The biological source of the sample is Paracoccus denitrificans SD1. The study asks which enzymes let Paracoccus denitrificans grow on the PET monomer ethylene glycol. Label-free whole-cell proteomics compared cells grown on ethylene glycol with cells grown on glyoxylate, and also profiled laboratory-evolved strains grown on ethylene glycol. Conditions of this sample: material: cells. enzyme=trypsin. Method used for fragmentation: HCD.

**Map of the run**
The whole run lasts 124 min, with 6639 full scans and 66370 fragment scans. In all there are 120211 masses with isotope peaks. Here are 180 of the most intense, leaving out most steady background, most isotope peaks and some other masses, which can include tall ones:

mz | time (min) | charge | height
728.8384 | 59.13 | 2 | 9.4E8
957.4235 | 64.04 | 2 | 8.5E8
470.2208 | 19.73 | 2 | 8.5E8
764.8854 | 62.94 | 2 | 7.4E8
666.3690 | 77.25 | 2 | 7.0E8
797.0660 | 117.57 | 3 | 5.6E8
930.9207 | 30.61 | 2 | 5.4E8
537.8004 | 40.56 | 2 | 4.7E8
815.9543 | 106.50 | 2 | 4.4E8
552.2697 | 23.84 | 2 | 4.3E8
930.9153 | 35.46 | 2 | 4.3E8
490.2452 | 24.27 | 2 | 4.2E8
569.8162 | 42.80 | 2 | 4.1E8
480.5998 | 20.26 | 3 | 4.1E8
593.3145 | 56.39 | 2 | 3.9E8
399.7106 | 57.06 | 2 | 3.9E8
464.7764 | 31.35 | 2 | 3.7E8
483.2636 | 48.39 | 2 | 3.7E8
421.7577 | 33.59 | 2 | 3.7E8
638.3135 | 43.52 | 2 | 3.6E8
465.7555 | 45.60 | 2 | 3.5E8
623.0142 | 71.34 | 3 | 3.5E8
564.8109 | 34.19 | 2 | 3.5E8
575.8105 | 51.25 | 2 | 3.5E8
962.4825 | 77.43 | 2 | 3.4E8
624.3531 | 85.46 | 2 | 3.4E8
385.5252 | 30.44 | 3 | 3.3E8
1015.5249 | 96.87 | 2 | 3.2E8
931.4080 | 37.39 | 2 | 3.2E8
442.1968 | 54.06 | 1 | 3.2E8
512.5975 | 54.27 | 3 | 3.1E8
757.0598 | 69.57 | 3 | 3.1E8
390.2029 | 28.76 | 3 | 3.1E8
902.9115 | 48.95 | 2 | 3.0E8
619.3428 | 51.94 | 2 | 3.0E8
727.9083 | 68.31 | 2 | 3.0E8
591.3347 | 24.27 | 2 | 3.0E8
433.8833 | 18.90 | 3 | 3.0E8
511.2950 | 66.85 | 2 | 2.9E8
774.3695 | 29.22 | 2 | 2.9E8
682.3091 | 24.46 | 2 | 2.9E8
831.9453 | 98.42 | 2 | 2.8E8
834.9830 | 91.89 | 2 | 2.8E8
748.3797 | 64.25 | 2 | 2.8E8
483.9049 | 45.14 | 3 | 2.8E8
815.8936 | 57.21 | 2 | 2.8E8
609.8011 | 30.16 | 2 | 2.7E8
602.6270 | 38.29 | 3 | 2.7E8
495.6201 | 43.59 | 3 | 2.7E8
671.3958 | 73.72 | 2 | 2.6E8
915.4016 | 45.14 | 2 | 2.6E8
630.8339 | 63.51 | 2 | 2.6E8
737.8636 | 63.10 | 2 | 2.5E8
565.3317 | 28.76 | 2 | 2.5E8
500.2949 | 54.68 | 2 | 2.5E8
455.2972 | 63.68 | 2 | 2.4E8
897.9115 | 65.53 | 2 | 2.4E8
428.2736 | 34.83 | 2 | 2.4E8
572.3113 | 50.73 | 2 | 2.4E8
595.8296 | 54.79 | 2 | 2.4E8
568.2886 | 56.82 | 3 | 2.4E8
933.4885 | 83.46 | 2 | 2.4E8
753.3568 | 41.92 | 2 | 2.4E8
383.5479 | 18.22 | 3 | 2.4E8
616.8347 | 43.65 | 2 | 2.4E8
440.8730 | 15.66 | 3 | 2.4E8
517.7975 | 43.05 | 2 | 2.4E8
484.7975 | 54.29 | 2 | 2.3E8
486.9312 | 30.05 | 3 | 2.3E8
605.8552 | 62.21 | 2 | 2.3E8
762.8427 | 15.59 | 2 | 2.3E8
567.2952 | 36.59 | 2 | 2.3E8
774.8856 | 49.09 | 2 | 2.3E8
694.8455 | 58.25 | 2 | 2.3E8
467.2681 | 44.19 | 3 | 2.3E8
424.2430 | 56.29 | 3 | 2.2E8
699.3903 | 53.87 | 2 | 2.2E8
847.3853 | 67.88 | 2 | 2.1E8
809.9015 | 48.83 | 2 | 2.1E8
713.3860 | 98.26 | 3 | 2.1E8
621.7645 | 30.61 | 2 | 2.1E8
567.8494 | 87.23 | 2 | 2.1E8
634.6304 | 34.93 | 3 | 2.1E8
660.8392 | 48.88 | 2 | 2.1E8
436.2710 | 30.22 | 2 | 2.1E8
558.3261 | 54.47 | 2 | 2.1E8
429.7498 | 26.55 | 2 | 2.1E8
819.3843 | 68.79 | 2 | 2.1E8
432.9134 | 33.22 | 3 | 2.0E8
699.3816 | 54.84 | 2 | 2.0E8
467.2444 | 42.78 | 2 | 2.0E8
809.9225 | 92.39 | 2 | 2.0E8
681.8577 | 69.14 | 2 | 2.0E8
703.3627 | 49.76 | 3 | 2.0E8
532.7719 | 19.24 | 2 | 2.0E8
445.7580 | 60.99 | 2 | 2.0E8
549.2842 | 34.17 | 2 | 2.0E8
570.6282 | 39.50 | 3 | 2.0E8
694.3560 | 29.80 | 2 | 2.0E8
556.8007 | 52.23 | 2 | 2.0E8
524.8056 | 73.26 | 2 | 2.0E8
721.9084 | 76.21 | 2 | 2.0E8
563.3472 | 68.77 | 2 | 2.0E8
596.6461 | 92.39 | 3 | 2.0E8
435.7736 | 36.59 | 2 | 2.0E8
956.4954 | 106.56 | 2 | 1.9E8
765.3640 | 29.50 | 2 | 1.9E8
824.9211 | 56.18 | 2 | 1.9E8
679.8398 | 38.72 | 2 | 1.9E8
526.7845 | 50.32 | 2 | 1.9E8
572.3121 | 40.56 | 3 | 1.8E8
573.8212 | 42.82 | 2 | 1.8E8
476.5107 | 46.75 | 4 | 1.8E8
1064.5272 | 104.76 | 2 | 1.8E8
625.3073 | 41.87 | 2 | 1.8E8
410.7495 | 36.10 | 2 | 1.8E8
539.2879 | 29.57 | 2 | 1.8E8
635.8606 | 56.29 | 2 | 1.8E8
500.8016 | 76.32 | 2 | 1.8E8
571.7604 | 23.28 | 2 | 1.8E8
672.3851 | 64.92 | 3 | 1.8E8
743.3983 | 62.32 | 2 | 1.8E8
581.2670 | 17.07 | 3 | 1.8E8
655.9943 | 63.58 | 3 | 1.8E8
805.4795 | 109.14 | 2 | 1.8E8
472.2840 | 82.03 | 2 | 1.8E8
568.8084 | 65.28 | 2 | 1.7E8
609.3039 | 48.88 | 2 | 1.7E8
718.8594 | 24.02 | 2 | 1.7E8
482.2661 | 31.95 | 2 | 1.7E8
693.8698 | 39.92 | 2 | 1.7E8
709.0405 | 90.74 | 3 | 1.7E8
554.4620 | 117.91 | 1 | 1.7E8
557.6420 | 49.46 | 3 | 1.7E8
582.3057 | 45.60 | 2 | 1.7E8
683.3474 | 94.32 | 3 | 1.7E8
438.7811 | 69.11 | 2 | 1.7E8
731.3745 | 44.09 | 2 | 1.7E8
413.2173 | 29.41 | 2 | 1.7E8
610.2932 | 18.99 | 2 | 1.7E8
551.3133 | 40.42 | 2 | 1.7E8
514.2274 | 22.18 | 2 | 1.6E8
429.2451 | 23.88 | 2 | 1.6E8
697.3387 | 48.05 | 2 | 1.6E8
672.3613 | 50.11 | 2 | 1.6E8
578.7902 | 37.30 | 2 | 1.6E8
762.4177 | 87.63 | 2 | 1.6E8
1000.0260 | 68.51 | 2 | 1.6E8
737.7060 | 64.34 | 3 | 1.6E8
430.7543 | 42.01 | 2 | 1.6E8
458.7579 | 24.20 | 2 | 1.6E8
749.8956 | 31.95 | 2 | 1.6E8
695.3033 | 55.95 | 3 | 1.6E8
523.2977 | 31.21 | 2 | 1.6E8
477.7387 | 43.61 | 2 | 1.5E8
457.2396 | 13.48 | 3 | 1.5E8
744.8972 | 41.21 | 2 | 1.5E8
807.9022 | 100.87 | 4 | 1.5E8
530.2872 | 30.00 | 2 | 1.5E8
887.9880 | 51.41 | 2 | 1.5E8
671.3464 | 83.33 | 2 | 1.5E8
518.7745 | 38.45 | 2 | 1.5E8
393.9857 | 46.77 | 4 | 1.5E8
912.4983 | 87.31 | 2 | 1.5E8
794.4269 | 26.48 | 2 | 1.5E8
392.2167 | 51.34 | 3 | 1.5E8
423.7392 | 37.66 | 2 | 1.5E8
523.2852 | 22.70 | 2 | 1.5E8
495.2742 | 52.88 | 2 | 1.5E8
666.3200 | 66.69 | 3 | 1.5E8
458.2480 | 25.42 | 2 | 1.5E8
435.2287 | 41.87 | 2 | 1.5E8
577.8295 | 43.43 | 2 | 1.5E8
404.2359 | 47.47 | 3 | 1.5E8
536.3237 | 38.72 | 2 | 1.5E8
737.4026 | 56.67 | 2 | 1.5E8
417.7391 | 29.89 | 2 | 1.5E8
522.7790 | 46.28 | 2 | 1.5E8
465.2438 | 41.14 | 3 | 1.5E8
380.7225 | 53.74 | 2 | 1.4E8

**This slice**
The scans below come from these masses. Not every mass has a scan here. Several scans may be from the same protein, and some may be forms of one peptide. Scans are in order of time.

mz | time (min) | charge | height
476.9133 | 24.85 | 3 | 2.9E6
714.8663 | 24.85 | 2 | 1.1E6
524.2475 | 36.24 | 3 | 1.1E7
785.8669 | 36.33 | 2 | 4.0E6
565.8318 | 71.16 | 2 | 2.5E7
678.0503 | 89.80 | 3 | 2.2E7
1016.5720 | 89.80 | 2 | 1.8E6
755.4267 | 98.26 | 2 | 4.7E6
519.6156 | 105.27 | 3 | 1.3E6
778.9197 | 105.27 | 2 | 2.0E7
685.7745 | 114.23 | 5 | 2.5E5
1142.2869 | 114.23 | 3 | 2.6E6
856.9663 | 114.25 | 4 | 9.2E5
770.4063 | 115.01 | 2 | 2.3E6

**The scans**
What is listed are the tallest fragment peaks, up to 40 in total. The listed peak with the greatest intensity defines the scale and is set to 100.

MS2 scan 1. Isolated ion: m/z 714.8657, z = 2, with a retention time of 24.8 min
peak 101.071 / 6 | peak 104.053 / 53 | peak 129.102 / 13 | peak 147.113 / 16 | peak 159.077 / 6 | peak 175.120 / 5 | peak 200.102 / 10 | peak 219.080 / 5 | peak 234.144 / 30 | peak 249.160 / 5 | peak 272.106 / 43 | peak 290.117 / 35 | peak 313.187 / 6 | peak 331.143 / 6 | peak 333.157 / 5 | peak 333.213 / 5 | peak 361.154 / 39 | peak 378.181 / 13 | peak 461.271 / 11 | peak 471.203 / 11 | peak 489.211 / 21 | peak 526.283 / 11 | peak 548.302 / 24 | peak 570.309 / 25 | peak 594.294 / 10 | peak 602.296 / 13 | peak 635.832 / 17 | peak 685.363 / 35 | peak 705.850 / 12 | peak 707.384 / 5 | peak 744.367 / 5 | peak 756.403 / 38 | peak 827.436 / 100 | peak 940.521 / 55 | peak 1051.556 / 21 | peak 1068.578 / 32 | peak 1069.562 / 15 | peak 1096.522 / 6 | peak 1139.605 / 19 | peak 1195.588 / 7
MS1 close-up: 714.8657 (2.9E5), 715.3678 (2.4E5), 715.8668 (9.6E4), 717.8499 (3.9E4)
Candidate: ASMAQIAAHSQVSK
Reliability: 99%
From: Transcriptional regulator, TetR family (Pden_4802, A1BBG9)
Peak identities:
peak 101.071 / 6 [Q immonium] | peak 104.053 / 53 [M immonium] | peak 129.102 / 13 [y1-18] | peak 147.113 / 16 [y1] | peak 159.077 / 6 [b2] | peak 175.120 / 5 [?] | peak 200.102 / 10 [internal AQ] | peak 219.080 / 5 [internal SM] | peak 234.144 / 30 [y2] | peak 249.160 / 5 [?] | peak 272.106 / 43 [b3-18] | peak 290.117 / 35 [b3] | peak 313.187 / 6 [internal AQI] | peak 331.143 / 6 [internal MAQ] | peak 333.157 / 5 [a4] | peak 333.213 / 5 [y3] | peak 361.154 / 39 [b4] | peak 378.181 / 13 [?] | peak 461.271 / 11 [y4] | peak 471.203 / 11 [b5-18] | peak 489.211 / 21 [b5] | peak 526.283 / 11 [y10-17(2+)] | peak 548.302 / 24 [y5] | peak 570.309 / 25 [y11(2+)] | peak 594.294 / 10 [?] | peak 602.296 / 13 [b6] | peak 635.832 / 17 [y12(2+)] | peak 685.363 / 35 [y6] | peak 705.850 / 12 [?] | peak 707.384 / 5 [?] | peak 744.367 / 5 [b8] | peak 756.403 / 38 [y7] | peak 827.436 / 100 [y8] | peak 940.521 / 55 [y9] | peak 1051.556 / 21 [y10-17] | peak 1068.578 / 32 [y10] | peak 1069.562 / 15 [?] | peak 1096.522 / 6 [b11] | peak 1139.605 / 19 [y11] | peak 1195.588 / 7 [b12]

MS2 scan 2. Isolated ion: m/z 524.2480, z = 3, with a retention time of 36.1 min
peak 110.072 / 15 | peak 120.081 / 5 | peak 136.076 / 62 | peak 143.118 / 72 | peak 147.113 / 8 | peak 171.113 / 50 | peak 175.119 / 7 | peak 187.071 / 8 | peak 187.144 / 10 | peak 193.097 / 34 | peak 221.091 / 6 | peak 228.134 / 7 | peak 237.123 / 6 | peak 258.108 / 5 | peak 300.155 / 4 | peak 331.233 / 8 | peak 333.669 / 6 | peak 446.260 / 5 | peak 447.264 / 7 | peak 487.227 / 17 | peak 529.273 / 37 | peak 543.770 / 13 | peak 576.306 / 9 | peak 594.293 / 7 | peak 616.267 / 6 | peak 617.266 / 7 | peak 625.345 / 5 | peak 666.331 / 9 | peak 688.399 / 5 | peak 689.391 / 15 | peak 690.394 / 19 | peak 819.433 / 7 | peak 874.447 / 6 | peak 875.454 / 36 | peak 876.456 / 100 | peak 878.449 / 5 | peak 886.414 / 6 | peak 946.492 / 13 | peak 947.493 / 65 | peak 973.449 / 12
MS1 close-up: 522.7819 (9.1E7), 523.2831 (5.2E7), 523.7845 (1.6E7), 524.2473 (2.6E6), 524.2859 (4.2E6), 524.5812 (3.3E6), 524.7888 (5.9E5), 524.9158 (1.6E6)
Candidate: GYYTLSGYHPAGER
Reliability: 99%
From: Helicase domain protein (Pden_1828, A1B331)
Peak identities:
peak 110.072 / 15 [H immonium] | peak 120.081 / 5 [?] | peak 136.076 / 62 [Y immonium] | peak 143.118 / 72 [?] | peak 147.113 / 8 [?] | peak 171.113 / 50 [?] | peak 175.119 / 7 [y1] | peak 187.071 / 8 [?] | peak 187.144 / 10 [?] | peak 193.097 / 34 [a2] | peak 221.091 / 6 [b2] | peak 228.134 / 7 [?] | peak 237.123 / 6 [?] | peak 258.108 / 5 [internal AGE] | peak 300.155 / 4 [?] | peak 331.233 / 8 [?] | peak 333.669 / 6 [y6(2+)] | peak 446.260 / 5 [?] | peak 447.264 / 7 [?] | peak 487.227 / 17 [y9(2+)] | peak 529.273 / 37 [y5] | peak 543.770 / 13 [y10(2+)] | peak 576.306 / 9 [?] | peak 594.293 / 7 [y11(2+)] | peak 616.267 / 6 [?] | peak 617.266 / 7 [?] | peak 625.345 / 5 [?] | peak 666.331 / 9 [y6] | peak 688.399 / 5 [?] | peak 689.391 / 15 [?] | peak 690.394 / 19 [?] | peak 819.433 / 7 [?] | peak 874.447 / 6 [?] | peak 875.454 / 36 [?] | peak 876.456 / 100 [?] | peak 878.449 / 5 [?] | peak 886.414 / 6 [y8] | peak 946.492 / 13 [?] | peak 947.493 / 65 [?] | peak 973.449 / 12 [y9]
Looks chimeric with: VAGELEDAIK [z=2] - 147.11: y1 | 171.11: b2 | 228.13: b3 | 331.23: y3 | 446.26: y4 | 874.45: y8

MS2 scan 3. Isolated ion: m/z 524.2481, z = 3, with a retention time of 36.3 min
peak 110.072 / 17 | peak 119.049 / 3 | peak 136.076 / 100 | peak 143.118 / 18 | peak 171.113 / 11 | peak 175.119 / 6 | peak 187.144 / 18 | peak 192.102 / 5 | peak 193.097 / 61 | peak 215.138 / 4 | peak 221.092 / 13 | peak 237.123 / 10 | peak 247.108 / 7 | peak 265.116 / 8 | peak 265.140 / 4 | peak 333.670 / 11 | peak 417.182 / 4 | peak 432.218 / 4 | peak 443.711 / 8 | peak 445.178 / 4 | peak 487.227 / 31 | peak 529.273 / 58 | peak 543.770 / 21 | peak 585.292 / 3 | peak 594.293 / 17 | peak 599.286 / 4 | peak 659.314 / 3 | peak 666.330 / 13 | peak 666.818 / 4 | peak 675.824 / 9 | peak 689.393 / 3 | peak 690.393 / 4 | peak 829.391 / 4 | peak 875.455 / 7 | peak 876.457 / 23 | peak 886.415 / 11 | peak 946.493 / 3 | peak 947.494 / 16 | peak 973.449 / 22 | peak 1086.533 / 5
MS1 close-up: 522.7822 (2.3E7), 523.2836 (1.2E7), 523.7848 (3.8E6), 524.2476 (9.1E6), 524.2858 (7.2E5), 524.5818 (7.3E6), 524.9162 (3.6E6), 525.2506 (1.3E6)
Same precursor as scan 2 and at about the same time. Shared peaks include scan 2's y5, y6, y6(2+), y8, y9, y9(2+), y10(2+) and y11(2+).
Candidate: GYYTLSGYHPAGER
Reliability: 99%
From: Helicase domain protein (Pden_1828, A1B331)
Peak identities:
peak 110.072 / 17 [H immonium] | peak 119.049 / 3 [?] | peak 136.076 / 100 [Y immonium] | peak 143.118 / 18 [?] | peak 171.113 / 11 [?] | peak 175.119 / 6 [y1] | peak 187.144 / 18 [internal TL-28] | peak 192.102 / 5 [?] | peak 193.097 / 61 [a2] | peak 215.138 / 4 [internal TL] | peak 221.092 / 13 [b2] | peak 237.123 / 10 [internal YT-28] | peak 247.108 / 7 [internal YT-18] | peak 265.116 / 8 [internal YT] | peak 265.140 / 4 [y5(2+)] | peak 333.670 / 11 [y6(2+)] | peak 417.182 / 4 [?] | peak 432.218 / 4 [y4] | peak 443.711 / 8 [y8(2+)] | peak 445.178 / 4 [?] | peak 487.227 / 31 [y9(2+)] | peak 529.273 / 58 [y5] | peak 543.770 / 21 [y10(2+)] | peak 585.292 / 3 [y11-18(2+)] | peak 594.293 / 17 [y11(2+)] | peak 599.286 / 4 [?] | peak 659.314 / 3 [?] | peak 666.330 / 13 [y6] | peak 666.818 / 4 [y12-18(2+)] | peak 675.824 / 9 [y12(2+)] | peak 689.393 / 3 [?] | peak 690.393 / 4 [?] | peak 829.391 / 4 [y7] | peak 875.455 / 7 [?] | peak 876.457 / 23 [?] | peak 886.415 / 11 [y8] | peak 946.493 / 3 [?] | peak 947.494 / 16 [?] | peak 973.449 / 22 [y9] | peak 1086.533 / 5 [y10]

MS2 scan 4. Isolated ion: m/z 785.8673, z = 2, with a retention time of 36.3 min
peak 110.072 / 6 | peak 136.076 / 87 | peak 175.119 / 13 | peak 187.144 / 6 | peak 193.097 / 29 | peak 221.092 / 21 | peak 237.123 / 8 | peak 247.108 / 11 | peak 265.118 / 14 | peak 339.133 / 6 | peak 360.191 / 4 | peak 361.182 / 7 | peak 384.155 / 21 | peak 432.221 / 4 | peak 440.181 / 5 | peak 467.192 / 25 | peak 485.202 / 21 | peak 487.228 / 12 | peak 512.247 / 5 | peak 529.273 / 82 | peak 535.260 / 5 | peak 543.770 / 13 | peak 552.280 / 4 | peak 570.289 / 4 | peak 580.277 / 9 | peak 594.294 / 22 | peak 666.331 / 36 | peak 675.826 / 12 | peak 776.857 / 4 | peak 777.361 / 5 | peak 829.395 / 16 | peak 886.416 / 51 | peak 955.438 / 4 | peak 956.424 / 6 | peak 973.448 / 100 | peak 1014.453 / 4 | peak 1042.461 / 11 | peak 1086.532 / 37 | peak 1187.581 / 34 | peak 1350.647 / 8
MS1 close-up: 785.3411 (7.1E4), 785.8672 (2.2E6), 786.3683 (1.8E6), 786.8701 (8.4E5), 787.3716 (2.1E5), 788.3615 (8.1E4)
Same neutral mass as scan 2, at another charge and at about the same time. Shared peaks include scan 2's y1, y5, y6, y8, y9, y9(2+), y10(2+) and y11(2+).
Candidate: GYYTLSGYHPAGER
Reliability: 99%
From: Helicase domain protein (Pden_1828, A1B331)
Peak identities:
peak 110.072 / 6 [H immonium] | peak 136.076 / 87 [Y immonium] | peak 175.119 / 13 [y1] | peak 187.144 / 6 [?] | peak 193.097 / 29 [a2] | peak 221.092 / 21 [b2] | peak 237.123 / 8 [internal YT-28] | peak 247.108 / 11 [internal YT-18] | peak 265.118 / 14 [internal YT] | peak 339.133 / 6 [?] | peak 360.191 / 4 [?] | peak 361.182 / 7 [y3] | peak 384.155 / 21 [b3] | peak 432.221 / 4 [y4] | peak 440.181 / 5 [?] | peak 467.192 / 25 [b4-18] | peak 485.202 / 21 [b4] | peak 487.228 / 12 [y9(2+)] | peak 512.247 / 5 [y5-17] | peak 529.273 / 82 [y5] | peak 535.260 / 5 [y10-17(2+)] | peak 543.770 / 13 [y10(2+)] | peak 552.280 / 4 [?] | peak 570.289 / 4 [?] | peak 580.277 / 9 [b5-18] | peak 594.294 / 22 [y11(2+)] | peak 666.331 / 36 [y6] | peak 675.826 / 12 [y12(2+)] | peak 776.857 / 4 [precursor-18(2+)] | peak 777.361 / 5 [precursor-17(2+)] | peak 829.395 / 16 [y7] | peak 886.416 / 51 [y8] | peak 955.438 / 4 [y9-18] | peak 956.424 / 6 [y9-17] | peak 973.448 / 100 [y9] | peak 1014.453 / 4 [?] | peak 1042.461 / 11 [b9] | peak 1086.532 / 37 [y10] | peak 1187.581 / 34 [y11] | peak 1350.647 / 8 [y12]

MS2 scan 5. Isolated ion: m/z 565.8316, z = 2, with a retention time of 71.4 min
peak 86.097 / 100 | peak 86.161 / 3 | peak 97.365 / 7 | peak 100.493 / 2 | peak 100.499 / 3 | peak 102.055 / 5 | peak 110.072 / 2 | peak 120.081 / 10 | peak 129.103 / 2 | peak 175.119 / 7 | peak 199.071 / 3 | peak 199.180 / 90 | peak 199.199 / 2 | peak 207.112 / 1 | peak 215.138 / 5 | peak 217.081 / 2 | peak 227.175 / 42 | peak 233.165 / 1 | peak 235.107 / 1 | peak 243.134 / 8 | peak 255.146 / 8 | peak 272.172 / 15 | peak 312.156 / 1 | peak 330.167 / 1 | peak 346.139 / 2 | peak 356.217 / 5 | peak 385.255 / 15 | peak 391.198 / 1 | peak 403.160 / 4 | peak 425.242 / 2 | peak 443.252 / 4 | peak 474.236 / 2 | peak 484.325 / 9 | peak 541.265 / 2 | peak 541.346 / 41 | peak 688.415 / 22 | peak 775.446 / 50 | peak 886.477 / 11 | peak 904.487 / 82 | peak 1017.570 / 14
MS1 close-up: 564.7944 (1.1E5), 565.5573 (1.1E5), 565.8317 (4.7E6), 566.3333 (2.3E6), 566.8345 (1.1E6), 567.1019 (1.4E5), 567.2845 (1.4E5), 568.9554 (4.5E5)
Candidate: LLESFGVLPR
Reliability: 99%
From: Helicase domain protein (Pden_1828, A1B331)
Peak identities:
peak 86.097 / 100 [L/I immonium] | peak 86.161 / 3 [?] | peak 97.365 / 7 [?] | peak 100.493 / 2 [?] | peak 100.499 / 3 [?] | peak 102.055 / 5 [E immonium] | peak 110.072 / 2 [?] | peak 120.081 / 10 [F immonium] | peak 129.103 / 2 [?] | peak 175.119 / 7 [y1] | peak 199.071 / 3 [internal ES-18] | peak 199.180 / 90 [a2] | peak 199.199 / 2 [?] | peak 207.112 / 1 [internal SF-28] | peak 215.138 / 5 [internal LE-28] | peak 217.081 / 2 [internal ES] | peak 227.175 / 42 [b2] | peak 233.165 / 1 [?] | peak 235.107 / 1 [internal SF] | peak 243.134 / 8 [internal LE] | peak 255.146 / 8 [y2-17] | peak 272.172 / 15 [y2] | peak 312.156 / 1 [internal LES-18] | peak 330.167 / 1 [internal LES] | peak 346.139 / 2 [?] | peak 356.217 / 5 [b3] | peak 385.255 / 15 [y3] | peak 391.198 / 1 [internal SFGV] | peak 403.160 / 4 [?] | peak 425.242 / 2 [b4-18] | peak 443.252 / 4 [b4] | peak 474.236 / 2 [?] | peak 484.325 / 9 [y4] | peak 541.265 / 2 [?] | peak 541.346 / 41 [y5] | peak 688.415 / 22 [y6] | peak 775.446 / 50 [y7] | peak 886.477 / 11 [y8-18] | peak 904.487 / 82 [y8] | peak 1017.570 / 14 [y9]

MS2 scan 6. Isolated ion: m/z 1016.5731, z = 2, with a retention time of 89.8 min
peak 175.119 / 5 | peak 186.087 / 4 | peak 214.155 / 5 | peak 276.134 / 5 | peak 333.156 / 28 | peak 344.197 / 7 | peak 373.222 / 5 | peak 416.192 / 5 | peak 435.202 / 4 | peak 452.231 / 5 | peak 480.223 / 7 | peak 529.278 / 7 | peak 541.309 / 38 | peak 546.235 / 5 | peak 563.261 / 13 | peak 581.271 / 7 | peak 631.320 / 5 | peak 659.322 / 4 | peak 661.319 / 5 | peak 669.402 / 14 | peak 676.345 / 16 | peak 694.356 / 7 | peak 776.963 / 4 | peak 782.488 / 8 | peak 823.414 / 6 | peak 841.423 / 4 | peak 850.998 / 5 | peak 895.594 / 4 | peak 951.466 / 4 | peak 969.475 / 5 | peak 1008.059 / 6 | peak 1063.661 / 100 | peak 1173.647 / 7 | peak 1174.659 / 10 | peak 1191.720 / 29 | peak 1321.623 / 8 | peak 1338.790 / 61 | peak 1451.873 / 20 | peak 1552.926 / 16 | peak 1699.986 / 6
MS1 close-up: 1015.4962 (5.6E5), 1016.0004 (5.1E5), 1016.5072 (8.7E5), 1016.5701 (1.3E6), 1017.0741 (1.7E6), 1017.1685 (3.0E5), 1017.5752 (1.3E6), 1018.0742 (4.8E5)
Candidate: FGQFTIFQPALLKPAPTR
Reliability: 99%
From: Helicase domain protein (Pden_1828, A1B331)
Peak identities:
peak 175.119 / 5 [y1] | peak 186.087 / 4 [internal GQ] | peak 214.155 / 5 [?] | peak 276.134 / 5 [internal QF] | peak 333.156 / 28 [b3] | peak 344.197 / 7 [?] | peak 373.222 / 5 [y3] | peak 416.192 / 5 [?] | peak 435.202 / 4 [?] | peak 452.231 / 5 [a4] | peak 480.223 / 7 [b4] | peak 529.278 / 7 [?] | peak 541.309 / 38 [y5] | peak 546.235 / 5 [?] | peak 563.261 / 13 [b5-18] | peak 581.271 / 7 [b5] | peak 631.320 / 5 [?] | peak 659.322 / 4 [?] | peak 661.319 / 5 [?] | peak 669.402 / 14 [y6] | peak 676.345 / 16 [b6-18] | peak 694.356 / 7 [b6] | peak 776.963 / 4 [y14(2+)] | peak 782.488 / 8 [y7] | peak 823.414 / 6 [b7-18] | peak 841.423 / 4 [b7] | peak 850.998 / 5 [?] | peak 895.594 / 4 [?] | peak 951.466 / 4 [b8-18] | peak 969.475 / 5 [b8] | peak 1008.059 / 6 [precursor-17(2+)] | peak 1063.661 / 100 [y10] | peak 1173.647 / 7 [?] | peak 1174.659 / 10 [?] | peak 1191.720 / 29 [y11] | peak 1321.623 / 8 [?] | peak 1338.790 / 61 [y12] | peak 1451.873 / 20 [y13] | peak 1552.926 / 16 [y14] | peak 1699.986 / 6 [y15]

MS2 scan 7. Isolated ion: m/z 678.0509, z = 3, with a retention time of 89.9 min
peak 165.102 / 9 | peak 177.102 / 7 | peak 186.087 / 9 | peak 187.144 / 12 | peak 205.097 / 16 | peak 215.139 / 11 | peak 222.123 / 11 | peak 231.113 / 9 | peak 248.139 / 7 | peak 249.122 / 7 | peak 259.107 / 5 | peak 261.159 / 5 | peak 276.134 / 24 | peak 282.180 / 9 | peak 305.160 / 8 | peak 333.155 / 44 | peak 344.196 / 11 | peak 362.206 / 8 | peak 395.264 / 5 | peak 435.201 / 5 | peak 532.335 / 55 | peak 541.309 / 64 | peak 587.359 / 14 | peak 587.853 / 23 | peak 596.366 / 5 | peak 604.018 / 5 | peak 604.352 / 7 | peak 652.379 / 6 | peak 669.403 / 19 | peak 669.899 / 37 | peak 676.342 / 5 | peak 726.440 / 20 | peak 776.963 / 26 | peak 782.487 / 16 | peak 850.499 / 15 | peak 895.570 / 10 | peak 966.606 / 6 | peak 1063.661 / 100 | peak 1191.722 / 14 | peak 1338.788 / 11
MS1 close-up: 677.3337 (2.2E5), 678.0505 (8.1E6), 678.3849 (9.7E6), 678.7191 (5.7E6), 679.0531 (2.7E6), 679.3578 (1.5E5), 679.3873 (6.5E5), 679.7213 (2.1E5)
The same neutral mass as scan 6, at another charge and at about the same time. The peaks in common include that scan's b3, y5, y6, y7, y10, y11, y12 and y14(2+).
Candidate: FGQFTIFQPALLKPAPTR
Reliability: 99%
From: Helicase domain protein (Pden_1828, A1B331)
Peak identities:
peak 165.102 / 9 [?] | peak 177.102 / 7 [a2] | peak 186.087 / 9 [internal GQ] | peak 187.144 / 12 [internal TI-28] | peak 205.097 / 16 [b2] | peak 215.139 / 11 [internal TI] | peak 222.123 / 11 [?] | peak 231.113 / 9 [internal FT-18] | peak 248.139 / 7 [internal QF-28] | peak 249.122 / 7 [internal FT] | peak 259.107 / 5 [?] | peak 261.159 / 5 [internal IF] | peak 276.134 / 24 [internal QF] | peak 282.180 / 9 [internal PAL] | peak 305.160 / 8 [a3] | peak 333.155 / 44 [b3] | peak 344.196 / 11 [internal FTI-18] | peak 362.206 / 8 [internal FTI] | peak 395.264 / 5 [internal PALL] | peak 435.201 / 5 [?] | peak 532.335 / 55 [y10(2+)] | peak 541.309 / 64 [y5] | peak 587.359 / 14 [y11-18(2+)] | peak 587.853 / 23 [y11-17(2+)] | peak 596.366 / 5 [y11(2+)] | peak 604.018 / 5 [?] | peak 604.352 / 7 [?] | peak 652.379 / 6 [y6-17] | peak 669.403 / 19 [y6] | peak 669.899 / 37 [y12(2+)] | peak 676.342 / 5 [b6-18] | peak 726.440 / 20 [y13(2+)] | peak 776.963 / 26 [y14(2+)] | peak 782.487 / 16 [y7] | peak 850.499 / 15 [y15(2+)] | peak 895.570 / 10 [y8] | peak 966.606 / 6 [y9] | peak 1063.661 / 100 [y10] | peak 1191.722 / 14 [y11] | peak 1338.788 / 11 [y12]

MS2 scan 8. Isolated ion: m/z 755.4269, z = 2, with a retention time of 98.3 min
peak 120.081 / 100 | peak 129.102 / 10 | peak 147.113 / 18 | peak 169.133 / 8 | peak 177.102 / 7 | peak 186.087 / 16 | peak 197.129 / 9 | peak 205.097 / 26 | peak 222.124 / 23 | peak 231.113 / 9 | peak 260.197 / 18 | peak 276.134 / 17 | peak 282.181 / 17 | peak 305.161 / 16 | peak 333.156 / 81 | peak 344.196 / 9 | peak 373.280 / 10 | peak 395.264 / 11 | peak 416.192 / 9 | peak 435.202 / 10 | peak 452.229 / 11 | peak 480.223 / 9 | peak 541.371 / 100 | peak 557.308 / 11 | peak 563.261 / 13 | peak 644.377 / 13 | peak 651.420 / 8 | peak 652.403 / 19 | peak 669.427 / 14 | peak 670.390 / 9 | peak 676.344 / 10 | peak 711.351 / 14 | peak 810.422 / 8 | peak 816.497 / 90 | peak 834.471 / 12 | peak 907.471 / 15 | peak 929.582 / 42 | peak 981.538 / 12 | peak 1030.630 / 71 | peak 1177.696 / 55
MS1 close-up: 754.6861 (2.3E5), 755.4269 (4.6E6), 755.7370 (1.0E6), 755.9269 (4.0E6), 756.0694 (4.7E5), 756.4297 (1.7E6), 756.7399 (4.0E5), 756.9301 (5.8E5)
Against scan 7, the neutral mass is about 522.29 Da lighter. The peaks in common include scan 7's b2 and b3. Moved by the same mass: scan 7's y6 to 147.11 (y1 here), y7 to 260.20 (y2 here), y8 to 373.28 (y3 here), y10 to 541.37 (y5 here), y11 to 669.43 (y6 here).
Candidate: FGQFTIFQPALLK
Reliability: 99%
From: Helicase domain protein (Pden_1828, A1B331)
Peak identities:
peak 120.081 / 100 [F immonium] | peak 129.102 / 10 [y1-18] | peak 147.113 / 18 [y1] | peak 169.133 / 8 [?] | peak 177.102 / 7 [a2] | peak 186.087 / 16 [internal GQ] | peak 197.129 / 9 [?] | peak 205.097 / 26 [b2] | peak 222.124 / 23 [?] | peak 231.113 / 9 [?] | peak 260.197 / 18 [y2] | peak 276.134 / 17 [internal QF] | peak 282.181 / 17 [internal PAL] | peak 305.161 / 16 [a3] | peak 333.156 / 81 [b3] | peak 344.196 / 9 [?] | peak 373.280 / 10 [y3] | peak 395.264 / 11 [internal PALL] | peak 416.192 / 9 [?] | peak 435.202 / 10 [?] | peak 452.229 / 11 [a4] | peak 480.223 / 9 [b4] | peak 541.371 / 100 [y5] | peak 557.308 / 11 [?] | peak 563.261 / 13 [b5-18] | peak 644.377 / 13 [y11-18(2+)] | peak 651.420 / 8 [?] | peak 652.403 / 19 [y6-17] | peak 669.427 / 14 [y6] | peak 670.390 / 9 [?] | peak 676.344 / 10 [b6-18] | peak 711.351 / 14 [?] | peak 810.422 / 8 [?] | peak 816.497 / 90 [y7] | peak 834.471 / 12 [?] | peak 907.471 / 15 [?] | peak 929.582 / 42 [y8] | peak 981.538 / 12 [?] | peak 1030.630 / 71 [y9] | peak 1177.696 / 55 [y10]

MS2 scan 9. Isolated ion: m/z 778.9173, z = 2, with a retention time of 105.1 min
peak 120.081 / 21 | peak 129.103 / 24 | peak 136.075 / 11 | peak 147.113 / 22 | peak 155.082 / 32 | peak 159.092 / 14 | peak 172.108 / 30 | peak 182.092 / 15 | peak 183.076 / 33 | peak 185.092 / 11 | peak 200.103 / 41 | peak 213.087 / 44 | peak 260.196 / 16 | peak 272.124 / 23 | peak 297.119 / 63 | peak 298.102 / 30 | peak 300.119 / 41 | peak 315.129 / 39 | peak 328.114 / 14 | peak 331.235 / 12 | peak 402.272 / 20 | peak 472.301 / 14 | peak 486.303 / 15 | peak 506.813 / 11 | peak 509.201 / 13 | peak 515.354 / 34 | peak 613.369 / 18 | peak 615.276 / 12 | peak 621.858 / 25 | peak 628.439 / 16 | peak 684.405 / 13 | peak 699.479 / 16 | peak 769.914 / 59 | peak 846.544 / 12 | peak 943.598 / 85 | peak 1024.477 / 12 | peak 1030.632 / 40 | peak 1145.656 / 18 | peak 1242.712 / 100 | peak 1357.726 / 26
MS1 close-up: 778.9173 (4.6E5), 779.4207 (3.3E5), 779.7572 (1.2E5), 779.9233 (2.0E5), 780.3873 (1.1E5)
Candidate: QADPDSPFAILAALK
Reliability: 99%
From: Helicase domain protein (Pden_1828, A1B331)
Peak identities:
peak 120.081 / 21 [F immonium] | peak 129.103 / 24 [y1-18] | peak 136.075 / 11 [?] | peak 147.113 / 22 [y1] | peak 155.082 / 32 [?] | peak 159.092 / 14 [?] | peak 172.108 / 30 [a2] | peak 182.092 / 15 [b2-18] | peak 183.076 / 33 [b2-17] | peak 185.092 / 11 [internal SP] | peak 200.103 / 41 [b2] | peak 213.087 / 44 [internal DP] | peak 260.196 / 16 [y2] | peak 272.124 / 23 [?] | peak 297.119 / 63 [b3-18] | peak 298.102 / 30 [b3-17] | peak 300.119 / 41 [internal PDS] | peak 315.129 / 39 [b3] | peak 328.114 / 14 [internal DPD] | peak 331.235 / 12 [y3] | peak 402.272 / 20 [y4] | peak 472.301 / 14 [y9(2+)] | peak 486.303 / 15 [?] | peak 506.813 / 11 [y10-18(2+)] | peak 509.201 / 13 [b5-18] | peak 515.354 / 34 [y5] | peak 613.369 / 18 [internal PFAILA] | peak 615.276 / 12 [internal PDSPFA] | peak 621.858 / 25 [y12(2+)] | peak 628.439 / 16 [y6] | peak 684.405 / 13 [?] | peak 699.479 / 16 [y7] | peak 769.914 / 59 [precursor-18(2+)] | peak 846.544 / 12 [y8] | peak 943.598 / 85 [y9] | peak 1024.477 / 12 [b10-18] | peak 1030.632 / 40 [y10] | peak 1145.656 / 18 [y11] | peak 1242.712 / 100 [y12] | peak 1357.726 / 26 [y13]

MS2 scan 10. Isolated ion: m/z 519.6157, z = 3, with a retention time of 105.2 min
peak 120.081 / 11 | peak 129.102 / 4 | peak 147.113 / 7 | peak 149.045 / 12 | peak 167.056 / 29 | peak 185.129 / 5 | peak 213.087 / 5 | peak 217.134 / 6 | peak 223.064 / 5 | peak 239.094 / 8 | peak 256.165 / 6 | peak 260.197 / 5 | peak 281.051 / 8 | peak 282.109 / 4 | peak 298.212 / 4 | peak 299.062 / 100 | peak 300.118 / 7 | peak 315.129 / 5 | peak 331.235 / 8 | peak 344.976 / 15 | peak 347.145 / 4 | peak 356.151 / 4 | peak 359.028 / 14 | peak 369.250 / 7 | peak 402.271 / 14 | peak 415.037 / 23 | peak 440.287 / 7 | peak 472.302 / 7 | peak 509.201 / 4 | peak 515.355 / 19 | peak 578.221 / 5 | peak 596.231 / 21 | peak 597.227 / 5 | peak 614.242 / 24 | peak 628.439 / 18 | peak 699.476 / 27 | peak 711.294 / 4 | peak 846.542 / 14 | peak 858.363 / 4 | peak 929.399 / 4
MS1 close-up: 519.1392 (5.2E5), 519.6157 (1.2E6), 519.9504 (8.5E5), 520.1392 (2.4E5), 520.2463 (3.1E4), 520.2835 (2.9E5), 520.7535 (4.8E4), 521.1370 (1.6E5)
Same neutral mass as scan 9, in a different charge state and at about the same time. The peaks in common include scan 9's y2, y3, y4, y5, y6, y7, y8 and y9(2+).
Candidate: QADPDSPFAILAALK
Reliability: 99%
From: Helicase domain protein (Pden_1828, A1B331)
Peak identities:
peak 120.081 / 11 [F immonium] | peak 129.102 / 4 [y1-18] | peak 147.113 / 7 [y1] | peak 149.045 / 12 [?] | peak 167.056 / 29 [?] | peak 185.129 / 5 [internal AI] | peak 213.087 / 5 [internal DP] | peak 217.134 / 6 [?] | peak 223.064 / 5 [?] | peak 239.094 / 8 [?] | peak 256.165 / 6 [internal LAA] | peak 260.197 / 5 [y2] | peak 281.051 / 8 [?] | peak 282.109 / 4 [internal PDS-18] | peak 298.212 / 4 [internal AIL] | peak 299.062 / 100 [?] | peak 300.118 / 7 [internal PDS] | peak 315.129 / 5 [b3] | peak 331.235 / 8 [y3] | peak 344.976 / 15 [?] | peak 347.145 / 4 [?] | peak 356.151 / 4 [?] | peak 359.028 / 14 [?] | peak 369.250 / 7 [internal AILA] | peak 402.271 / 14 [y4] | peak 415.037 / 23 [?] | peak 440.287 / 7 [?] | peak 472.302 / 7 [y9(2+)] | peak 509.201 / 4 [b5-18] | peak 515.355 / 19 [y5] | peak 578.221 / 5 [?] | peak 596.231 / 21 [b6-18] | peak 597.227 / 5 [?] | peak 614.242 / 24 [b6] | peak 628.439 / 18 [y6] | peak 699.476 / 27 [y7] | peak 711.294 / 4 [b7] | peak 846.542 / 14 [y8] | peak 858.363 / 4 [b8] | peak 929.399 / 4 [b9]

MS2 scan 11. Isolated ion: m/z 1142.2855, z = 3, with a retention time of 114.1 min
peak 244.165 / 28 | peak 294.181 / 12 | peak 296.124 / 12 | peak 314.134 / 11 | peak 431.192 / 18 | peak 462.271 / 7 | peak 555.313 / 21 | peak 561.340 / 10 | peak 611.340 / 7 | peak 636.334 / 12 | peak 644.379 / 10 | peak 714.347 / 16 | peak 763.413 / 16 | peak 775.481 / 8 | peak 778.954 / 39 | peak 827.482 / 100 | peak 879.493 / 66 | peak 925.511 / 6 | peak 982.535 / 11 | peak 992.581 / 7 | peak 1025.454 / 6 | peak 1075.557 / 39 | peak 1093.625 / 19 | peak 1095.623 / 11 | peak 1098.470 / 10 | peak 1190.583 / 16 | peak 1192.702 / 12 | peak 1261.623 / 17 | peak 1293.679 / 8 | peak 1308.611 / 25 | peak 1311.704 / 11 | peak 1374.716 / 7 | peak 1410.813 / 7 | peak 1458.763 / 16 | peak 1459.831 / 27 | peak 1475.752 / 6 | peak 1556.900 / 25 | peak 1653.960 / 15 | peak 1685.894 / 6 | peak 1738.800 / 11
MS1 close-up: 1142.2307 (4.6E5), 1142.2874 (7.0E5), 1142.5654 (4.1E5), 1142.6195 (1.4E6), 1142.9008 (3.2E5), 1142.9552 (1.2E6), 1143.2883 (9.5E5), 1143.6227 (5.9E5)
Candidate: LVLWGLDQGLSEFPESPPPGLVTIPNLPDVPK
Reliability: 90%
From: Helicase domain protein (Pden_1828, A1B331)
Peak identities:
peak 244.165 / 28 [y2] | peak 294.181 / 12 [?] | peak 296.124 / 12 [internal PES-18] | peak 314.134 / 11 [internal PES] | peak 431.192 / 18 [?] | peak 462.271 / 7 [internal PPPGL] | peak 555.313 / 21 [y5] | peak 561.340 / 10 [internal PPPGLV] | peak 611.340 / 7 [?] | peak 636.334 / 12 [internal PNLPDV] | peak 644.379 / 10 [y12-18(2+)] | peak 714.347 / 16 [?] | peak 763.413 / 16 [?] | peak 775.481 / 8 [?] | peak 778.954 / 39 [y15(2+)] | peak 827.482 / 100 [y16(2+)] | peak 879.493 / 66 [y8] | peak 925.511 / 6 [b8] | peak 982.535 / 11 [b9] | peak 992.581 / 7 [y9] | peak 1025.454 / 6 [?] | peak 1075.557 / 39 [?] | peak 1093.625 / 19 [y10] | peak 1095.623 / 11 [b10] | peak 1098.470 / 10 [?] | peak 1190.583 / 16 [?] | peak 1192.702 / 12 [y11] | peak 1261.623 / 17 [?] | peak 1293.679 / 8 [b12-18] | peak 1308.611 / 25 [?] | peak 1311.704 / 11 [b12] | peak 1374.716 / 7 [?] | peak 1410.813 / 7 [?] | peak 1458.763 / 16 [b13] | peak 1459.831 / 27 [?] | peak 1475.752 / 6 [?] | peak 1556.900 / 25 [y15] | peak 1653.960 / 15 [y16] | peak 1685.894 / 6 [?] | peak 1738.800 / 11 [?]

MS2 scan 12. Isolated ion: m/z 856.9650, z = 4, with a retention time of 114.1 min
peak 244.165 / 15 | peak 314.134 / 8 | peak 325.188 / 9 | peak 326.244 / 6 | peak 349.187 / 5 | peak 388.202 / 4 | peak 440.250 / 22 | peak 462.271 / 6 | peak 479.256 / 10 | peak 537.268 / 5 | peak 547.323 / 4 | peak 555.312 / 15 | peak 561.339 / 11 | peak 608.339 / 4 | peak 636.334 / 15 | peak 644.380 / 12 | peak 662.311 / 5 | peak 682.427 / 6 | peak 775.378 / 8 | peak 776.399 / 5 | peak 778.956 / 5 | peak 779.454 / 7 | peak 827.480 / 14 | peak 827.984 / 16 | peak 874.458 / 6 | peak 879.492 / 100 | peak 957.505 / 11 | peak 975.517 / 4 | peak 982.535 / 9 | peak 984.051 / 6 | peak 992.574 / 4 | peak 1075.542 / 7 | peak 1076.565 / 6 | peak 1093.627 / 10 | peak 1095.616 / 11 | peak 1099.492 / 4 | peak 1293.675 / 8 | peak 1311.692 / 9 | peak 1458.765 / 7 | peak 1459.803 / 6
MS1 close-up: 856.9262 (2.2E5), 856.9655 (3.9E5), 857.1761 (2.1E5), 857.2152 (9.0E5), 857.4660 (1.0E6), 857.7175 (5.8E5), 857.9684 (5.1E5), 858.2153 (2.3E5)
Same neutral mass as scan 11, in a different charge state and at about the same time. Recurring here: scan 11's b13, y2, y5, y8, y9, y10, y15(2+) and y16(2+).
Candidate: LVLWGLDQGLSEFPESPPPGLVTIPNLPDVPK
Reliability: 90%
From: Helicase domain protein (Pden_1828, A1B331)
Peak identities:
peak 244.165 / 15 [y2] | peak 314.134 / 8 [internal PES] | peak 325.188 / 9 [internal IPN] | peak 326.244 / 6 [b3] | peak 349.187 / 5 [internal PPPG] | peak 388.202 / 4 [?] | peak 440.250 / 22 [y8(2+)] | peak 462.271 / 6 [internal PPPGL] | peak 479.256 / 10 [?] | peak 537.268 / 5 [internal PNLPD] | peak 547.323 / 4 [?] | peak 555.312 / 15 [y5] | peak 561.339 / 11 [internal PPPGLV] | peak 608.339 / 4 [?] | peak 636.334 / 15 [internal PNLPDV] | peak 644.380 / 12 [y12-18(2+)] | peak 662.311 / 5 [?] | peak 682.427 / 6 [b6] | peak 775.378 / 8 [?] | peak 776.399 / 5 [?] | peak 778.956 / 5 [y15(2+)] | peak 779.454 / 7 [y15(2+) M+1] | peak 827.480 / 14 [y16(2+)] | peak 827.984 / 16 [y16(2+) M+1] | peak 874.458 / 6 [?] | peak 879.492 / 100 [y8] | peak 957.505 / 11 [?] | peak 975.517 / 4 [?] | peak 982.535 / 9 [b9] | peak 984.051 / 6 [y19(2+)] | peak 992.574 / 4 [y9] | peak 1075.542 / 7 [?] | peak 1076.565 / 6 [?] | peak 1093.627 / 10 [y10] | peak 1095.616 / 11 [b10] | peak 1099.492 / 4 [?] | peak 1293.675 / 8 [b12-18] | peak 1311.692 / 9 [b12] | peak 1458.765 / 7 [b13] | peak 1459.803 / 6 [?]

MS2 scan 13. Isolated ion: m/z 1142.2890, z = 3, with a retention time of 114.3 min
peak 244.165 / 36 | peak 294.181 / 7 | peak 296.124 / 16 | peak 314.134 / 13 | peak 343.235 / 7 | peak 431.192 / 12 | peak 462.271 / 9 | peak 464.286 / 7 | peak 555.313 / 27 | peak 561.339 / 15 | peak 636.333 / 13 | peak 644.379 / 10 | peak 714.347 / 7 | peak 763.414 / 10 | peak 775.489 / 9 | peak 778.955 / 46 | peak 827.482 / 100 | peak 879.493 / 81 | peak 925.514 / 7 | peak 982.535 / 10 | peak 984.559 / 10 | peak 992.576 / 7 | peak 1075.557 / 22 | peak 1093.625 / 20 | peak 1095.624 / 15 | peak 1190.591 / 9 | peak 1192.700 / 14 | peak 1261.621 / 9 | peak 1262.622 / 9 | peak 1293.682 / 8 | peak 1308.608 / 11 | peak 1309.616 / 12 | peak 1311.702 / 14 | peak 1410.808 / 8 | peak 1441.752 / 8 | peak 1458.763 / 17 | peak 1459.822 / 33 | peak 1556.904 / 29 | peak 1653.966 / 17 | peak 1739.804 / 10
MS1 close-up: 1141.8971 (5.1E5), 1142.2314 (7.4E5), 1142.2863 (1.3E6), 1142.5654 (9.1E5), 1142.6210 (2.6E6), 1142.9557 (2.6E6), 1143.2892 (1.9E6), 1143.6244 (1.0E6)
Same precursor as scan 11 and at about the same time. The peaks in common include that scan's y8, y9, y10, y11, y15, y15(2+), y16 and y16(2+).
Candidate: LVLWGLDQGLSEFPESPPPGLVTIPNLPDVPK
Reliability: 90%
From: Helicase domain protein (Pden_1828, A1B331)
Peak identities:
peak 244.165 / 36 [y2] | peak 294.181 / 7 [?] | peak 296.124 / 16 [internal PES-18] | peak 314.134 / 13 [internal PES] | peak 343.235 / 7 [y3] | peak 431.192 / 12 [?] | peak 462.271 / 9 [internal PPPGL] | peak 464.286 / 7 [internal PPGLV] | peak 555.313 / 27 [y5] | peak 561.339 / 15 [internal PPPGLV] | peak 636.333 / 13 [internal PNLPDV] | peak 644.379 / 10 [?] | peak 714.347 / 7 [?] | peak 763.414 / 10 [?] | peak 775.489 / 9 [?] | peak 778.955 / 46 [y15(2+)] | peak 827.482 / 100 [y16(2+)] | peak 879.493 / 81 [y8] | peak 925.514 / 7 [b8] | peak 982.535 / 10 [b9] | peak 984.559 / 10 [?] | peak 992.576 / 7 [y9] | peak 1075.557 / 22 [?] | peak 1093.625 / 20 [y10] | peak 1095.624 / 15 [b10] | peak 1190.591 / 9 [?] | peak 1192.700 / 14 [y11] | peak 1261.621 / 9 [?] | peak 1262.622 / 9 [?] | peak 1293.682 / 8 [b12-18] | peak 1308.608 / 11 [?] | peak 1309.616 / 12 [?] | peak 1311.702 / 14 [b12] | peak 1410.808 / 8 [?] | peak 1441.752 / 8 [?] | peak 1458.763 / 17 [b13] | peak 1459.822 / 33 [?] | peak 1556.904 / 29 [y15] | peak 1653.966 / 17 [y16] | peak 1739.804 / 10 [?]

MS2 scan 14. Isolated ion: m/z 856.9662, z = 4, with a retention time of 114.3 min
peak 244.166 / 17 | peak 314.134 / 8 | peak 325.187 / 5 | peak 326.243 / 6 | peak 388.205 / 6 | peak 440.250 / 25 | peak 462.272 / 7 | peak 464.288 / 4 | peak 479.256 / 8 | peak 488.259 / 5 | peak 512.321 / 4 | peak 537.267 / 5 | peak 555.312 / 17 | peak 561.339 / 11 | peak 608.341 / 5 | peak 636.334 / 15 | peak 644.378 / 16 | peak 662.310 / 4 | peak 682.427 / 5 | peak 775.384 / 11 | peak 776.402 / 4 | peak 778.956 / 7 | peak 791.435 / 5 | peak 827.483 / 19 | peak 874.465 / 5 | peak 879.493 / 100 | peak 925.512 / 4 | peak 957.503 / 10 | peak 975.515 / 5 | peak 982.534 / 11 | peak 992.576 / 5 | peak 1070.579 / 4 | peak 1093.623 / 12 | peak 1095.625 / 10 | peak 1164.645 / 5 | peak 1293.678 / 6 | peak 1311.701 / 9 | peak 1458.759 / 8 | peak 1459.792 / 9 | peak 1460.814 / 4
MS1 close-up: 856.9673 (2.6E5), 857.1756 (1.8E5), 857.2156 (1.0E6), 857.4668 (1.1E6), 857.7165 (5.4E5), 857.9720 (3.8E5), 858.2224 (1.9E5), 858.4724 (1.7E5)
Same neutral mass as scan 11, in a different charge state and at about the same time. Shared peaks include scan 11's b13, y2, y5, y8, y9, y10, y15(2+) and y16(2+).
Candidate: LVLWGLDQGLSEFPESPPPGLVTIPNLPDVPK
Reliability: 90%
From: Helicase domain protein (Pden_1828, A1B331)
Peak identities:
peak 244.166 / 17 [y2] | peak 314.134 / 8 [internal PES] | peak 325.187 / 5 [internal IPN] | peak 326.243 / 6 [b3] | peak 388.205 / 6 [?] | peak 440.250 / 25 [y8(2+)] | peak 462.272 / 7 [internal PPPGL] | peak 464.288 / 4 [internal PPGLV] | peak 479.256 / 8 [?] | peak 488.259 / 5 [?] | peak 512.321 / 4 [b4] | peak 537.267 / 5 [internal PNLPD] | peak 555.312 / 17 [y5] | peak 561.339 / 11 [internal PPPGLV] | peak 608.341 / 5 [?] | peak 636.334 / 15 [internal PNLPDV] | peak 644.378 / 16 [?] | peak 662.310 / 4 [?] | peak 682.427 / 5 [b6] | peak 775.384 / 11 [?] | peak 776.402 / 4 [?] | peak 778.956 / 7 [y15(2+)] | peak 791.435 / 5 [?] | peak 827.483 / 19 [y16(2+)] | peak 874.465 / 5 [?] | peak 879.493 / 100 [y8] | peak 925.512 / 4 [b8] | peak 957.503 / 10 [?] | peak 975.515 / 5 [?] | peak 982.534 / 11 [b9] | peak 992.576 / 5 [y9] | peak 1070.579 / 4 [?] | peak 1093.623 / 12 [y10] | peak 1095.625 / 10 [b10] | peak 1164.645 / 5 [b11-18] | peak 1293.678 / 6 [b12-18] | peak 1311.701 / 9 [b12] | peak 1458.759 / 8 [b13] | peak 1459.792 / 9 [?] | peak 1460.814 / 4 [?]

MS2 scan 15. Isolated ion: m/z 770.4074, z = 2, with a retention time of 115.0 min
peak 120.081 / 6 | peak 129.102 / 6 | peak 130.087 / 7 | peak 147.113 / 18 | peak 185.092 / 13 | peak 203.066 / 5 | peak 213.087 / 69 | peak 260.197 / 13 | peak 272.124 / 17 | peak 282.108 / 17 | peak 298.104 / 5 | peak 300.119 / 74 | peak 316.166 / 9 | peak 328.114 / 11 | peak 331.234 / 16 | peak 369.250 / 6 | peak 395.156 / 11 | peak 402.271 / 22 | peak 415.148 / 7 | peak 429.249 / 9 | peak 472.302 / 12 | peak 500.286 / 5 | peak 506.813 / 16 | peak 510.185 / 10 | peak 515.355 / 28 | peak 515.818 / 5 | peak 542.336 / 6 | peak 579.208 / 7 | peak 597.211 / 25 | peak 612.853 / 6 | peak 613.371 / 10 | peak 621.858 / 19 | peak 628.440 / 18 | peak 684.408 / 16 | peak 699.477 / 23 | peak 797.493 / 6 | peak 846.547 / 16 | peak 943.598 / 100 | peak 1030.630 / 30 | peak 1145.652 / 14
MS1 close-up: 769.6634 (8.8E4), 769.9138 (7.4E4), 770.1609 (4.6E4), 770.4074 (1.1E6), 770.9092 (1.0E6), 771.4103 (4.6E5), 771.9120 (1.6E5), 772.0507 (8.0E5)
Relative to scan 9, the neutral mass is about 17.02 Da lighter. Shared peaks include that scan's y6, y7, y8, y9, y9(2+), y10, y11 and y12(2+). Moved by the same mass: that scan's b3 to 298.10.
Candidate: [Gln->pyro-Glu]-QADPDSPFAILAALK
Reliability: 99%
From: Helicase domain protein (Pden_1828, A1B331)
Peak identities:
peak 120.081 / 6 [F immonium] | peak 129.102 / 6 [y1-18] | peak 130.087 / 7 [y1-17] | peak 147.113 / 18 [y1] | peak 185.092 / 13 [internal SP] | peak 203.066 / 5 [internal DS] | peak 213.087 / 69 [internal DP] | peak 260.197 / 13 [y2] | peak 272.124 / 17 [?] | peak 282.108 / 17 [internal PDS-18] | peak 298.104 / 5 [b3] | peak 300.119 / 74 [internal PDS] | peak 316.166 / 9 [internal PFA] | peak 328.114 / 11 [internal DPD] | peak 331.234 / 16 [y3] | peak 369.250 / 6 [internal AILA] | peak 395.156 / 11 [b4] | peak 402.271 / 22 [y4] | peak 415.148 / 7 [internal DPDS] | peak 429.249 / 9 [internal PFAI] | peak 472.302 / 12 [y9(2+)] | peak 500.286 / 5 [?] | peak 506.813 / 16 [y10-18(2+)] | peak 510.185 / 10 [b5] | peak 515.355 / 28 [y5] | peak 515.818 / 5 [y10(2+)] | peak 542.336 / 6 [internal PFAIL] | peak 579.208 / 7 [b6-18] | peak 597.211 / 25 [b6] | peak 612.853 / 6 [y12-18(2+)] | peak 613.371 / 10 [internal PFAILA] | peak 621.858 / 19 [y12(2+)] | peak 628.440 / 18 [y6] | peak 684.408 / 16 [?] | peak 699.477 / 23 [y7] | peak 797.493 / 6 [?] | peak 846.547 / 16 [y8] | peak 943.598 / 100 [y9] | peak 1030.630 / 30 [y10] | peak 1145.652 / 14 [y11]

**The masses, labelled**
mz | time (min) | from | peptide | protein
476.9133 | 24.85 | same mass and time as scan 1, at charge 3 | ASMAQIAAHSQVSK | Transcriptional regulator, TetR family (A1BBG9)
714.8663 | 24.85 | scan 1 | ASMAQIAAHSQVSK | Transcriptional regulator, TetR family (A1BBG9)
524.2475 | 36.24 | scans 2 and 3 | GYYTLSGYHPAGER | Helicase domain protein (A1B331)
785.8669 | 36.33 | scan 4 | GYYTLSGYHPAGER | Helicase domain protein (A1B331)
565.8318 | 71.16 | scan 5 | LLESFGVLPR | Helicase domain protein (A1B331)
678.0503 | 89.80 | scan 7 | FGQFTIFQPALLKPAPTR | Helicase domain protein (A1B331)
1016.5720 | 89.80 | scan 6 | FGQFTIFQPALLKPAPTR | Helicase domain protein (A1B331)
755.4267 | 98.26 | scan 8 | FGQFTIFQPALLK | Helicase domain protein (A1B331)
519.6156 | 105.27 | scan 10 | QADPDSPFAILAALK | Helicase domain protein (A1B331)
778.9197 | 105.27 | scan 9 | QADPDSPFAILAALK | Helicase domain protein (A1B331)
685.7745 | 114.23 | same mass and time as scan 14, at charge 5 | LVLWGLDQGLSEFPESPPPGLVTIPNLPDVPK | Helicase domain protein (A1B331)
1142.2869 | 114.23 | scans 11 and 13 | LVLWGLDQGLSEFPESPPPGLVTIPNLPDVPK | Helicase domain protein (A1B331)
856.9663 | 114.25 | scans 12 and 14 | LVLWGLDQGLSEFPESPPPGLVTIPNLPDVPK | Helicase domain protein (A1B331)
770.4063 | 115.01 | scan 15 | [Gln->pyro-Glu]-QADPDSPFAILAALK | Helicase domain protein (A1B331)

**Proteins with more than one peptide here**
- Scans 2, 3, 4, 5, 6, 7, 8, 9, 10, 11, 12, 13, 14 and 15: 6 peptides of Helicase domain protein (Pden_1828, A1B331). These scans cover residues 632-641, 666-683, 686-731 and 958-972 of its 975 residues.